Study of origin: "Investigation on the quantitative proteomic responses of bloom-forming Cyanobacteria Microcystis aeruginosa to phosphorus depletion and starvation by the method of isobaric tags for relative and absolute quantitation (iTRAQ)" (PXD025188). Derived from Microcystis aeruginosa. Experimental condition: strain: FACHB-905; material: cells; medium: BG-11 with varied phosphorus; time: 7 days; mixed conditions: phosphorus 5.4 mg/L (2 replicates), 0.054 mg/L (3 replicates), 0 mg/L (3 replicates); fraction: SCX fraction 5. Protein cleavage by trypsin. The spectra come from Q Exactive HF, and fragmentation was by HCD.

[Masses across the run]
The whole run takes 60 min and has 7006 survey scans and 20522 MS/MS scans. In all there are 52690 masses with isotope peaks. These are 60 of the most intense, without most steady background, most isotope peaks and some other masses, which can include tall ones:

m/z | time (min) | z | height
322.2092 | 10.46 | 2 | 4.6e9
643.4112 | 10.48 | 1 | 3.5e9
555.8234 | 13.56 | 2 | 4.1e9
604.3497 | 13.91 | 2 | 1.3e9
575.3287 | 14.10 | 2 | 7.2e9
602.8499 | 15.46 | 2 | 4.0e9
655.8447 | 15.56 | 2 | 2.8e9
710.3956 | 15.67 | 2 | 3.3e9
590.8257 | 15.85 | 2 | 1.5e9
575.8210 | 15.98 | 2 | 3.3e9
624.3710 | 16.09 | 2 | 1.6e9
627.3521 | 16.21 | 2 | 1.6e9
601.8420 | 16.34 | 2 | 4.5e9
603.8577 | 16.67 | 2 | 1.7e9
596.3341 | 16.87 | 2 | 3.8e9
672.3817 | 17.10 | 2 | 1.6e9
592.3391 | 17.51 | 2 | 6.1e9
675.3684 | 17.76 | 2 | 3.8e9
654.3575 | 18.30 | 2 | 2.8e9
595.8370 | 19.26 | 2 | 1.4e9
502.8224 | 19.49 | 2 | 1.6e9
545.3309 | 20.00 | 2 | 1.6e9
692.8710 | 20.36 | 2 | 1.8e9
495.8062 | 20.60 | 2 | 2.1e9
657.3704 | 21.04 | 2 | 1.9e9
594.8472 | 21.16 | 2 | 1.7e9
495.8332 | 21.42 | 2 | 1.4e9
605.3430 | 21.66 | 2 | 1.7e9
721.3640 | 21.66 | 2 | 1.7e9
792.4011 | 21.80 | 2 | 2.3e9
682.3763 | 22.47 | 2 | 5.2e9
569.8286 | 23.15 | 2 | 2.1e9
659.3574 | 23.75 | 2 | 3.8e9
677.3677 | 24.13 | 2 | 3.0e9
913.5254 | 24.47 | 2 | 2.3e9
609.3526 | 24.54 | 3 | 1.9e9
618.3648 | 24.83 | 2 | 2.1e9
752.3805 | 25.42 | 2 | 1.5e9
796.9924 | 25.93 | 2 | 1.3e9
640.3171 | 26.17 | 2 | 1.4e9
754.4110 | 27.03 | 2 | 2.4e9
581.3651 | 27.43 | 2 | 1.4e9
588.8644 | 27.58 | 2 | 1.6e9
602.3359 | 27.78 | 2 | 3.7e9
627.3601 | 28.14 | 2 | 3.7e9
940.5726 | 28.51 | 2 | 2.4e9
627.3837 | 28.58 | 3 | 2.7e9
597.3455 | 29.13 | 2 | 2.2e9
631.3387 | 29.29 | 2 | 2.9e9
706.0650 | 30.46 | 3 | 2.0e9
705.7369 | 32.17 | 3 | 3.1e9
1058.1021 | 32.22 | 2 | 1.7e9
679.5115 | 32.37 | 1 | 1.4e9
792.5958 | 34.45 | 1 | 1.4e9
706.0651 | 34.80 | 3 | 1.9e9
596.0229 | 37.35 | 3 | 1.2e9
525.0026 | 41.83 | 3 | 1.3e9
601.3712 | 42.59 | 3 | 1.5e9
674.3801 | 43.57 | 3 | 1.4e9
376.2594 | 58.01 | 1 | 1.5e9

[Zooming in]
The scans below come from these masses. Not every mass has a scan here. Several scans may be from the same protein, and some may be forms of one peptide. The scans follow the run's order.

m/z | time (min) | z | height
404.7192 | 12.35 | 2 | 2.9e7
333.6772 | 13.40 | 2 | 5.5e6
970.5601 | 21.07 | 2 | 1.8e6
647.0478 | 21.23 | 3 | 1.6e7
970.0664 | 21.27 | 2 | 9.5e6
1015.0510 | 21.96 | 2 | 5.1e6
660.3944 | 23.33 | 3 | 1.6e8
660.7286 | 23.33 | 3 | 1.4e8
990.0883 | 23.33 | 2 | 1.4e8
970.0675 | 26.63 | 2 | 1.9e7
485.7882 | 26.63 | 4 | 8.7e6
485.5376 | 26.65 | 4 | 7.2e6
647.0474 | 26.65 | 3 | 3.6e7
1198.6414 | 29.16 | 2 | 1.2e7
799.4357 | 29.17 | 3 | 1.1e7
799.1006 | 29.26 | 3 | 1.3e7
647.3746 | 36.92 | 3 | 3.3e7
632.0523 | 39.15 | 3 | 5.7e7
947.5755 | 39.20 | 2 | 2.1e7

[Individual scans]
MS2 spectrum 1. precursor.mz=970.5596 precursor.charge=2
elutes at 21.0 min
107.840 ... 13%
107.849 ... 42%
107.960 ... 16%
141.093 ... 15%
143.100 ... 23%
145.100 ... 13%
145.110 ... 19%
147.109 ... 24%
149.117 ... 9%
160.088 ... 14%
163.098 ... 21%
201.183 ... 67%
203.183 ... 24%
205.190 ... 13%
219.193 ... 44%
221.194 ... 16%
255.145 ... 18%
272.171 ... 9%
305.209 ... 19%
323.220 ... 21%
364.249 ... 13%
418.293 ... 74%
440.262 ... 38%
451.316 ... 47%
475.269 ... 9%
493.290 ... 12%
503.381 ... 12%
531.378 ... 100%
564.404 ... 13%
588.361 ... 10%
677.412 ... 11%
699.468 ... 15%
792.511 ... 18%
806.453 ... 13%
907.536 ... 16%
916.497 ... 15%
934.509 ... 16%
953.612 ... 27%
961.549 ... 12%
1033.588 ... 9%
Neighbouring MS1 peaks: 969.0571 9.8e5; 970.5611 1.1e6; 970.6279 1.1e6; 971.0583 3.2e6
Fragment matches: {"451.316": "y1 +K[+304.2054]", "564.404": "y2 +L", "792.511": "y4 +EV", "907.536": "y5 +N[+0.9840]", "493.290": "b2 +[+304.2054]-ST", "677.412": "b4 +IA", "806.453": "b5 +E", "934.509": "b6 +Q", "1033.588": "b7 +V", "588.361": "b3-H2O", "916.497": "b6-H2O", "364.249": "a1", "961.549": "precursor-H2O^2+", "305.209": "tag ion"}
ID: [+304.2054]-STIAEQVN[+0.9840]EVLK[+304.2054] (99%)
From: Glyceraldehyde-3-phosphate dehydrogenase (MAE_25030, B0JHH3)

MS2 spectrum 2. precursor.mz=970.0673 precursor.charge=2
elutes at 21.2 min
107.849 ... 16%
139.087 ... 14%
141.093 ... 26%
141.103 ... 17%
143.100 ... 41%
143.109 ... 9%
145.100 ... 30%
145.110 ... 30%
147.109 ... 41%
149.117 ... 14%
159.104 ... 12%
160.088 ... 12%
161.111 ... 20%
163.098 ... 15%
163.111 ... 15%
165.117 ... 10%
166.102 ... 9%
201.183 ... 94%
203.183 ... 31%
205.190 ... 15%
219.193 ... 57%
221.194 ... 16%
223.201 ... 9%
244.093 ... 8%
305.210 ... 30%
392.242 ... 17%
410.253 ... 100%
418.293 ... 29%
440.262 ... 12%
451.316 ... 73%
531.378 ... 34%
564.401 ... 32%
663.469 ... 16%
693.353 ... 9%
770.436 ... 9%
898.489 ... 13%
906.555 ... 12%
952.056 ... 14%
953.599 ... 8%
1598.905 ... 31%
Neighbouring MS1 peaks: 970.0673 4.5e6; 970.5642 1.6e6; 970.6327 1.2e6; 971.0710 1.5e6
Against scan 1, this peptide measures about 0.98 Da lighter. Shared peaks include that scan's y1 and y2. Shifted by that mass: scan 1's y5 to 906.555.
Fragment matches: {"451.316": "y1 +K[+304.2054]", "564.401": "y2 +L", "663.469": "y3 +V", "906.555": "y5 +NE", "392.242": "b1 +[+304.2054]-S", "305.210": "tag ion"}
ID: [+304.2054]-STIAEQVNEVLK[+304.2054] (90%)
From: Glyceraldehyde-3-phosphate dehydrogenase (MAE_25030, B0JHH3)

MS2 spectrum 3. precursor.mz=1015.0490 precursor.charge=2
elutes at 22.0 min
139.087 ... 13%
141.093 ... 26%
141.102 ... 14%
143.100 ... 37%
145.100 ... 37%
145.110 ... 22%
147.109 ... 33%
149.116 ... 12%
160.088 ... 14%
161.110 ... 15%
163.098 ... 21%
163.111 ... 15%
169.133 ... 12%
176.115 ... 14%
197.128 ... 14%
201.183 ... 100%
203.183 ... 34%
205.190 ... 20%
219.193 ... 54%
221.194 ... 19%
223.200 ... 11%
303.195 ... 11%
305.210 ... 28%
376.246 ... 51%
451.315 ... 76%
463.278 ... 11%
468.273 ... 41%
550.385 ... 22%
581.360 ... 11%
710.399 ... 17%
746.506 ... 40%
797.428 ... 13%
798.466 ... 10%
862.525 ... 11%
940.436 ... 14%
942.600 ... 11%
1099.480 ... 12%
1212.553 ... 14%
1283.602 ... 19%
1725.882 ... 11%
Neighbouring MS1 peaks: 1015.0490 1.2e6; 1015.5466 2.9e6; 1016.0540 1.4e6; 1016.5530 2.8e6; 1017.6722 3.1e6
Fragment matches: {"451.315": "y1 +K[+304.2054]", "550.385": "y2 +V", "746.506": "y4 +PV", "376.246": "b1 +[+304.2054]-A", "463.278": "b2 +S", "1099.480": "b7", "1212.553": "b8 +L", "1283.602": "b9 +A", "305.210": "tag ion"}
ID: [+304.2054]-ASC[+57.0215]TTNC[+57.0215]LAPVVK[+304.2054] (99%)
From: Glyceraldehyde-3-phosphate dehydrogenase (MAE_25030, B0JHH3)

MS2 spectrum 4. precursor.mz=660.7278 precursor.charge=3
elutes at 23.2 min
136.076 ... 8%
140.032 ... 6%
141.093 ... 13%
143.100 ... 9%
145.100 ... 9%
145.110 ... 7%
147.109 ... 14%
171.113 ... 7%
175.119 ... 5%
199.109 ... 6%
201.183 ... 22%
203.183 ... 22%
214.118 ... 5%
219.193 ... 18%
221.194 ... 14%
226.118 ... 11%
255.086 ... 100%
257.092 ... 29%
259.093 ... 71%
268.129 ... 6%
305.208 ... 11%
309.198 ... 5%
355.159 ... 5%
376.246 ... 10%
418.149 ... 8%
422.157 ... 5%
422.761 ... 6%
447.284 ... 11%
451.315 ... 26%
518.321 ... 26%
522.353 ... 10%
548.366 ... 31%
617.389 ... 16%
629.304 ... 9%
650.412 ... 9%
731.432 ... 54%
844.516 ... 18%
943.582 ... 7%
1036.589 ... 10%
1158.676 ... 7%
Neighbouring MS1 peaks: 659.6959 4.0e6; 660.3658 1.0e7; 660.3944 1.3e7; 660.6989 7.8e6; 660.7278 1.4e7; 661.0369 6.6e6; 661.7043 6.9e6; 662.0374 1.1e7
Fragment matches: {"451.315": "y1 +K[+304.2054]", "522.353": "y2 +A", "650.412": "y4 +GA", "1036.589": "y8", "376.246": "b1 +[+304.2054]-A", "447.284": "b2 +A", "518.321": "b3 +A", "617.389": "b4 +V", "731.432": "b5 +N", "844.516": "b6 +I", "943.582": "b7 +V"}
ID: [+304.2054]-AAAVNIVPTSTGAAK[+304.2054] selected as M+1 (99%)
From: Glyceraldehyde-3-phosphate dehydrogenase (MAE_25030, B0JHH3)

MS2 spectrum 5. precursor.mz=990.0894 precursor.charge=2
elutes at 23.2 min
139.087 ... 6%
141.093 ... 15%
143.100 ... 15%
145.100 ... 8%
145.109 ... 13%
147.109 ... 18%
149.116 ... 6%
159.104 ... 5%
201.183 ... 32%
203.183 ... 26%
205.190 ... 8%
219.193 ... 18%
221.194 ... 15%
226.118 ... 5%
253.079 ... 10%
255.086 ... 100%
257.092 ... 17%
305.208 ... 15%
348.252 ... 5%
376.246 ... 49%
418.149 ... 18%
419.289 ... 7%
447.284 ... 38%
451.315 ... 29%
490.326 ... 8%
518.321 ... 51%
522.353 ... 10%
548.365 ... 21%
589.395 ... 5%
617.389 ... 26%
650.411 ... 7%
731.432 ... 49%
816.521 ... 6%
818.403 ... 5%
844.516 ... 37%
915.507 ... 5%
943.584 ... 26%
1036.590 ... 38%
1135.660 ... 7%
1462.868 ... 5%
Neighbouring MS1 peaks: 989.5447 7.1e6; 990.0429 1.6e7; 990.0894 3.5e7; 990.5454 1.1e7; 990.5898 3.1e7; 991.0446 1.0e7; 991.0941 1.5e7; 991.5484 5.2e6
Fragment matches: {"451.315": "y1 +K[+304.2054]", "522.353": "y2 +A", "650.411": "y4 +GA", "1036.590": "y8", "1135.660": "y9 +V", "376.246": "b1 +[+304.2054]-A", "447.284": "b2 +A", "518.321": "b3 +A", "617.389": "b4 +V", "731.432": "b5 +N", "844.516": "b6 +I", "943.584": "b7 +V", "348.252": "a1", "419.289": "a2", "490.326": "a3", "589.395": "a4", "816.521": "a6"}
ID: [+304.2054]-AAAVNIVPTSTGAAK[+304.2054] (99%)
From: Glyceraldehyde-3-phosphate dehydrogenase (MAE_25030, B0JHH3)

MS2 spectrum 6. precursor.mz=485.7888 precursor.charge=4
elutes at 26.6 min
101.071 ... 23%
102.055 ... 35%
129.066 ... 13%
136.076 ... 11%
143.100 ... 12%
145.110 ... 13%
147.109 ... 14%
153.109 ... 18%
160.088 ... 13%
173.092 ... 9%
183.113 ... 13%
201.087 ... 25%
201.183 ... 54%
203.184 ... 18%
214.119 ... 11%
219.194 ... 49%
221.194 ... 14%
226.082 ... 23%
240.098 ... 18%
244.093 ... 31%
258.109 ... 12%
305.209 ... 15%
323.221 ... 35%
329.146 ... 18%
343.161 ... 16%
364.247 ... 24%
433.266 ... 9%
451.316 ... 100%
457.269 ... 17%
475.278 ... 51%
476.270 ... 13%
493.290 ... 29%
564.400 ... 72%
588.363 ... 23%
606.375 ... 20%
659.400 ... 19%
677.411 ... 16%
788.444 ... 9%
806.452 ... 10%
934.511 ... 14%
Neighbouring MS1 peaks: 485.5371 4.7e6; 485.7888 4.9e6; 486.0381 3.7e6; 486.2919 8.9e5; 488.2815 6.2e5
Fragment matches: {"451.316": "y1 +K[+304.2054]", "564.400": "y2 +L", "493.290": "b2 +[+304.2054]-ST", "606.375": "b3 +I", "677.411": "b4 +A", "806.452": "b5 +E", "934.511": "b6 +Q", "475.278": "b2-H2O", "588.363": "b3-H2O", "659.400": "b4-H2O", "788.444": "b5-H2O", "364.247": "a1", "173.092": "int. AE-CO", "201.087": "int. AE", "214.119": "int. VN", "226.082": "int. NE-H2O", "240.098": "int. EQ-H2O", "244.093": "int. NE", "258.109": "int. EQ", "329.146": "int. AEQ", "343.161": "int. VNE", "101.071": "imm(Q)", "102.055": "imm(E)", "305.209": "tag ion"}
ID: [+304.2054]-STIAEQVNEVLK[+304.2054] selected as M+1 (98%)
From: Glyceraldehyde-3-phosphate dehydrogenase (MAE_25030, B0JHH3)

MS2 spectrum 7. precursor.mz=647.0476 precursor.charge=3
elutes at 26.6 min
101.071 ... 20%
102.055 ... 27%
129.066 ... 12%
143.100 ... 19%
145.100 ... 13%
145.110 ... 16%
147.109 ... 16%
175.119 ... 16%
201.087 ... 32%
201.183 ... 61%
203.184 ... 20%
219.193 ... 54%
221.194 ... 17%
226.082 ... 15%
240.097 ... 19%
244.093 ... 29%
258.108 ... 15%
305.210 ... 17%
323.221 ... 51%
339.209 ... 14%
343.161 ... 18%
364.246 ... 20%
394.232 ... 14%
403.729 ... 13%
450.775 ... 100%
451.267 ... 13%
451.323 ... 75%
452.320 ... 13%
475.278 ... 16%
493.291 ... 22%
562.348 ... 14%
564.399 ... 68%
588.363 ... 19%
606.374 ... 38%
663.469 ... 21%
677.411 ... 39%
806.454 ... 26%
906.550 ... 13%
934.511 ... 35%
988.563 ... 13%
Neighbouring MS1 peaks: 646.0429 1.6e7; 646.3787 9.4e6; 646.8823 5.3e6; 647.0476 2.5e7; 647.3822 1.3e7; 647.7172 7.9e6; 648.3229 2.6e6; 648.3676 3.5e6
Same neutral mass as scan 2, at another charge, but 5 min later. Shared peaks include that scan's y2, y3 and y5.
Fragment matches: {"564.399": "y2 +LK[+304.2054]", "663.469": "y3 +V", "906.550": "y5 +NE", "493.291": "b2 +[+304.2054]-ST", "606.374": "b3 +I", "677.411": "b4 +A", "806.454": "b5 +E", "934.511": "b6 +Q", "475.278": "b2-H2O", "588.363": "b3-H2O", "364.246": "a1", "343.161": "int. VNE", "101.071": "imm(Q)", "102.055": "imm(E)", "305.210": "tag ion"}
ID: [+304.2054]-STIAEQVNEVLK[+304.2054] (99%)
From: Glyceraldehyde-3-phosphate dehydrogenase (MAE_25030, B0JHH3)

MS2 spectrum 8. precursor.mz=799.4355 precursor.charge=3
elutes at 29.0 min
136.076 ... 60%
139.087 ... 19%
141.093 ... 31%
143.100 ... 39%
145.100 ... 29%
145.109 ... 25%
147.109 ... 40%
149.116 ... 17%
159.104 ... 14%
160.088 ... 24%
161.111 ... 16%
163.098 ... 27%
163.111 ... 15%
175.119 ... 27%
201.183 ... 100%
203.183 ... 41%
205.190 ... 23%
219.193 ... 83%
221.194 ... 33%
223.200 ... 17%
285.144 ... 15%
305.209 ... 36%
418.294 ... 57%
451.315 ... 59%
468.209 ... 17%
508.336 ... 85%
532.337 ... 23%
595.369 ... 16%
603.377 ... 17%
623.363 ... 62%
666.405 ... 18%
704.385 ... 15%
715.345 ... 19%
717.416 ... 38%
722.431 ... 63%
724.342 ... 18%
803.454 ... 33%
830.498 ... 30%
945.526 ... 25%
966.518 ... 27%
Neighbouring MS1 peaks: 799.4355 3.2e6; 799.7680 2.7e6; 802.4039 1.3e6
Fragment matches: {"451.315": "y1 +K[+304.2054]", "508.336": "y2 +G", "623.363": "y3 +N[+0.9840]", "722.431": "y4 +V", "418.294": "b1 +[+304.2054]-L", "532.337": "b2 +N", "603.377": "b3 +A", "717.416": "b4 +N", "830.498": "b5 +I", "945.526": "b6 +D", "305.209": "tag ion"}
ID: [+304.2054]-LNANIDADDNSLIVN[+0.9840]GK[+304.2054] selected as M+1 (90%)
From: Glyceraldehyde-3-phosphate dehydrogenase (MAE_25030, B0JHH3)

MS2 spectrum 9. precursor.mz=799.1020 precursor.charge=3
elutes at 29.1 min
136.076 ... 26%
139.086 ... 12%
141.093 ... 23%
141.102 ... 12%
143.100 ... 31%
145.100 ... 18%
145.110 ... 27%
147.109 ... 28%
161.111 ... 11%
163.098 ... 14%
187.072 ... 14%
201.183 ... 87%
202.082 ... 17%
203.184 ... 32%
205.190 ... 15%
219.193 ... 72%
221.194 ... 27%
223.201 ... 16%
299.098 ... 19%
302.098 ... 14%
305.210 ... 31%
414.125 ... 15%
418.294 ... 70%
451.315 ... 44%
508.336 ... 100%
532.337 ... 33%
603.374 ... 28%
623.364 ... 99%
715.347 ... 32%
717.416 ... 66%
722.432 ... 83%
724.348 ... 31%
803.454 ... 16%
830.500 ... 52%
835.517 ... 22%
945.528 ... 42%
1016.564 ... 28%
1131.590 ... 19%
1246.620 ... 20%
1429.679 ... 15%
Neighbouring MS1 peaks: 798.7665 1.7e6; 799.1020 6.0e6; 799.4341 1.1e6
Fragment matches: {"451.315": "y1 +K[+304.2054]", "508.336": "y2 +G", "623.364": "y3 +N[+0.9840]", "722.432": "y4 +V", "835.517": "y5 +I", "418.294": "b1 +[+304.2054]-L", "532.337": "b2 +N", "603.374": "b3 +A", "717.416": "b4 +N", "830.500": "b5 +I", "945.528": "b6 +D", "1016.564": "b7 +A", "1131.590": "b8 +D", "1246.620": "b9 +D", "1429.679": "b11-H2O", "187.072": "int. DA", "202.082": "int. NS", "302.098": "int. DAD", "305.210": "tag ion"}
ID: [+304.2054]-LNANIDADDNSLIVN[+0.9840]GK[+304.2054] (99%)
From: Glyceraldehyde-3-phosphate dehydrogenase (MAE_25030, B0JHH3)

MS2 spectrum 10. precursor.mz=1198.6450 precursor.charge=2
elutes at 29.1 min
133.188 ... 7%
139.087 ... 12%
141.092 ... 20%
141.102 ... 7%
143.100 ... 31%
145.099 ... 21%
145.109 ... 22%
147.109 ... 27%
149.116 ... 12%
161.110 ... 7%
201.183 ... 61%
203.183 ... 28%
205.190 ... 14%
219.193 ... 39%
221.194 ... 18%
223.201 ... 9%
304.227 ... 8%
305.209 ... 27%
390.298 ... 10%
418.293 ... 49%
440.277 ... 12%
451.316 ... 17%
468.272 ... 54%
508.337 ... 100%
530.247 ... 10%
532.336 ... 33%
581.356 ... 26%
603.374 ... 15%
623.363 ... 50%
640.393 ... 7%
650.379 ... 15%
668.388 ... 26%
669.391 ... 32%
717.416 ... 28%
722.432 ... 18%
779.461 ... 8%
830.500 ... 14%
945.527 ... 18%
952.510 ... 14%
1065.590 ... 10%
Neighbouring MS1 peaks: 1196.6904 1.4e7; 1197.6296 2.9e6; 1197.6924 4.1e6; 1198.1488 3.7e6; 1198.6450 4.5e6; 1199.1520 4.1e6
Fragment matches: {"451.316": "y1 +K[+304.2054]", "508.337": "y2 +G", "623.363": "y3 +N[+0.9840]", "722.432": "y4 +V", "418.293": "b1 +[+304.2054]-L", "532.336": "b2 +N", "603.374": "b3 +A", "717.416": "b4 +N", "830.500": "b5 +I", "945.527": "b6 +D", "390.298": "a1", "305.209": "tag ion"}
ID: [+304.2054]-LNANIDADDNSLIVN[+0.9840]GK[+304.2054] selected as M+1 (80%) / [+304.2054]-LNANIDADDN[+0.9840]SLIVN[+0.9840]GK[+304.2054] (5%)
From: Glyceraldehyde-3-phosphate dehydrogenase (MAE_25030, B0JHH3)

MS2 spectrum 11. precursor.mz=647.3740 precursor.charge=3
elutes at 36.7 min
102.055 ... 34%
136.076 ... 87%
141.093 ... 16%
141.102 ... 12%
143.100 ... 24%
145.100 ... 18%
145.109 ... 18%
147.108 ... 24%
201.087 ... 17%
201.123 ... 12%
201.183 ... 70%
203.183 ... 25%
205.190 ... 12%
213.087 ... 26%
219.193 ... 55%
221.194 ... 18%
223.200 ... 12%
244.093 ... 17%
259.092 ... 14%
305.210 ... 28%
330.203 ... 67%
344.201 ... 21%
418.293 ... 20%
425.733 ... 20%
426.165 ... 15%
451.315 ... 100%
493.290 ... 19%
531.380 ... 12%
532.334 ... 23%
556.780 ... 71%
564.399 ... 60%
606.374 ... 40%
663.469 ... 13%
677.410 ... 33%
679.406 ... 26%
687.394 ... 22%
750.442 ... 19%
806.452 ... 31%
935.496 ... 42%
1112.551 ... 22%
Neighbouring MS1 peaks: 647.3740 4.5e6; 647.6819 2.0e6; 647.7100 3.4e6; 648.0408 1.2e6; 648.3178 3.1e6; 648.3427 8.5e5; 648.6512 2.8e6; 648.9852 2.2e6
Same neutral mass as scan 1, at another charge, but 16 min later. A modification may sit on another residue here, which would move the fragments between the two sites. Recurring here: that scan's b2, b4, b5, y1 and y2.
Fragment matches: {"451.315": "y1 +K[+304.2054]", "564.399": "y2 +L", "663.469": "y3 +V", "493.290": "b2 +[+304.2054]-ST", "606.374": "b3 +I", "677.410": "b4 +A", "806.452": "b5 +E", "935.496": "b6 +Q[+0.9840]", "102.055": "imm(E)", "305.210": "tag ion"}
ID: [+304.2054]-STIAEQ[+0.9840]VNEVLK[+304.2054] (98%)
From: Glyceraldehyde-3-phosphate dehydrogenase (MAE_25030, B0JHH3)

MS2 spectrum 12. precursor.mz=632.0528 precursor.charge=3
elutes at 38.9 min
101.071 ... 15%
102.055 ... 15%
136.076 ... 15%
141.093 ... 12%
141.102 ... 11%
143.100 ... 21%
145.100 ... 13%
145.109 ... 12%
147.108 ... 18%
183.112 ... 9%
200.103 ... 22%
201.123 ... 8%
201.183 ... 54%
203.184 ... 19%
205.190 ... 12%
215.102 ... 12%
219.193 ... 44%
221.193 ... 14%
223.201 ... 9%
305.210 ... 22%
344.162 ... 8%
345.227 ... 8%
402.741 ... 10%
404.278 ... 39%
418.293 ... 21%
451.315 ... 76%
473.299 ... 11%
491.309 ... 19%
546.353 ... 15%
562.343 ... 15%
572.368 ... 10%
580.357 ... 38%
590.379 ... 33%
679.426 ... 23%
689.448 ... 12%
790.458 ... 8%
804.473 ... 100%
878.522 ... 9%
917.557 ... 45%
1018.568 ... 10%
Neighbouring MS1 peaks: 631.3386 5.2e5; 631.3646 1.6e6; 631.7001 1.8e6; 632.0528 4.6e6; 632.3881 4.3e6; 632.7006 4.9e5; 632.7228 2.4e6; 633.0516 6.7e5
Fragment matches: {"451.315": "y1 +K[+304.2054]", "580.357": "y2 +E", "679.426": "y3 +V", "878.522": "y5 +AQ", "404.278": "b1 +[+304.2054]-V", "491.309": "b2 +S", "590.379": "b3 +V", "689.448": "b4 +V", "804.473": "b5 +D", "917.557": "b6 +L", "562.343": "y2-H2O", "790.458": "y4-NH3", "473.299": "b2-H2O", "572.368": "b3-H2O", "200.103": "int. AQ", "215.102": "int. VD", "101.071": "imm(Q)", "102.055": "imm(E)", "305.210": "tag ion"}
ID: [+304.2054]-VSVVDLVAQVEK[+304.2054] (99%)
From: Glyceraldehyde-3-phosphate dehydrogenase (MAE_25030, B0JHH3)

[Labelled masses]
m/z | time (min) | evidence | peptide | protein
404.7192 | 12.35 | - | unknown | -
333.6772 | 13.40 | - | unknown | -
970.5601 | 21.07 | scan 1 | [+304.2054]-STIAEQVN[+0.9840]EVLK[+304.2054] | Glyceraldehyde-3-phosphate dehydrogenase (B0JHH3)
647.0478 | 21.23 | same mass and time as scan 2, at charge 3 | [+304.2054]-STIAEQVNEVLK[+304.2054] | Glyceraldehyde-3-phosphate dehydrogenase (B0JHH3)
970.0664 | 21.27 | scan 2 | [+304.2054]-STIAEQVNEVLK[+304.2054] | Glyceraldehyde-3-phosphate dehydrogenase (B0JHH3)
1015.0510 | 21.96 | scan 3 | [+304.2054]-ASC[+57.0215]TTNC[+57.0215]LAPVVK[+304.2054] | Glyceraldehyde-3-phosphate dehydrogenase (B0JHH3)
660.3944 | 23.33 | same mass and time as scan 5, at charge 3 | [+304.2054]-AAAVNIVPTSTGAAK[+304.2054] | Glyceraldehyde-3-phosphate dehydrogenase (B0JHH3)
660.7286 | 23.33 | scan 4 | [+304.2054]-AAAVNIVPTSTGAAK[+304.2054] selected as M+1 | Glyceraldehyde-3-phosphate dehydrogenase (B0JHH3)
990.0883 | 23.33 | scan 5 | [+304.2054]-AAAVNIVPTSTGAAK[+304.2054] | Glyceraldehyde-3-phosphate dehydrogenase (B0JHH3)
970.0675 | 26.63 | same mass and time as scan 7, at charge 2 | [+304.2054]-STIAEQVNEVLK[+304.2054] | Glyceraldehyde-3-phosphate dehydrogenase (B0JHH3)
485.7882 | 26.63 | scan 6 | [+304.2054]-STIAEQVNEVLK[+304.2054] selected as M+1 | Glyceraldehyde-3-phosphate dehydrogenase (B0JHH3)
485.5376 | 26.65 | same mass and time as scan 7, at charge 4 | [+304.2054]-STIAEQVNEVLK[+304.2054] | Glyceraldehyde-3-phosphate dehydrogenase (B0JHH3)
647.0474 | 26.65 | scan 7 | [+304.2054]-STIAEQVNEVLK[+304.2054] | Glyceraldehyde-3-phosphate dehydrogenase (B0JHH3)
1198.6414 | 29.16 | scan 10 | [+304.2054]-LNANIDADDNSLIVN[+0.9840]GK[+304.2054] selected as M+1 (uncertain) | Glyceraldehyde-3-phosphate dehydrogenase (B0JHH3)
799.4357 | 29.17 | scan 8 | [+304.2054]-LNANIDADDNSLIVN[+0.9840]GK[+304.2054] selected as M+1 | Glyceraldehyde-3-phosphate dehydrogenase (B0JHH3)
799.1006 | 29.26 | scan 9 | [+304.2054]-LNANIDADDNSLIVN[+0.9840]GK[+304.2054] | Glyceraldehyde-3-phosphate dehydrogenase (B0JHH3)
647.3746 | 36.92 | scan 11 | [+304.2054]-STIAEQ[+0.9840]VNEVLK[+304.2054] | Glyceraldehyde-3-phosphate dehydrogenase (B0JHH3)
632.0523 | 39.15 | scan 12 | [+304.2054]-VSVVDLVAQVEK[+304.2054] | Glyceraldehyde-3-phosphate dehydrogenase (B0JHH3)
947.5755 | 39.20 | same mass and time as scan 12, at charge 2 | [+304.2054]-VSVVDLVAQVEK[+304.2054] | Glyceraldehyde-3-phosphate dehydrogenase (B0JHH3)

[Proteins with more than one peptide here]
- Scans 1, 2, 3, 4, 5, 6, 7, 8, 9, 10, 11 and 12: 5 peptides of Glyceraldehyde-3-phosphate dehydrogenase (MAE_25030, B0JHH3). These scans cover residues 55-71, 152-164, 202-216 and 241-264 of its 338 residues.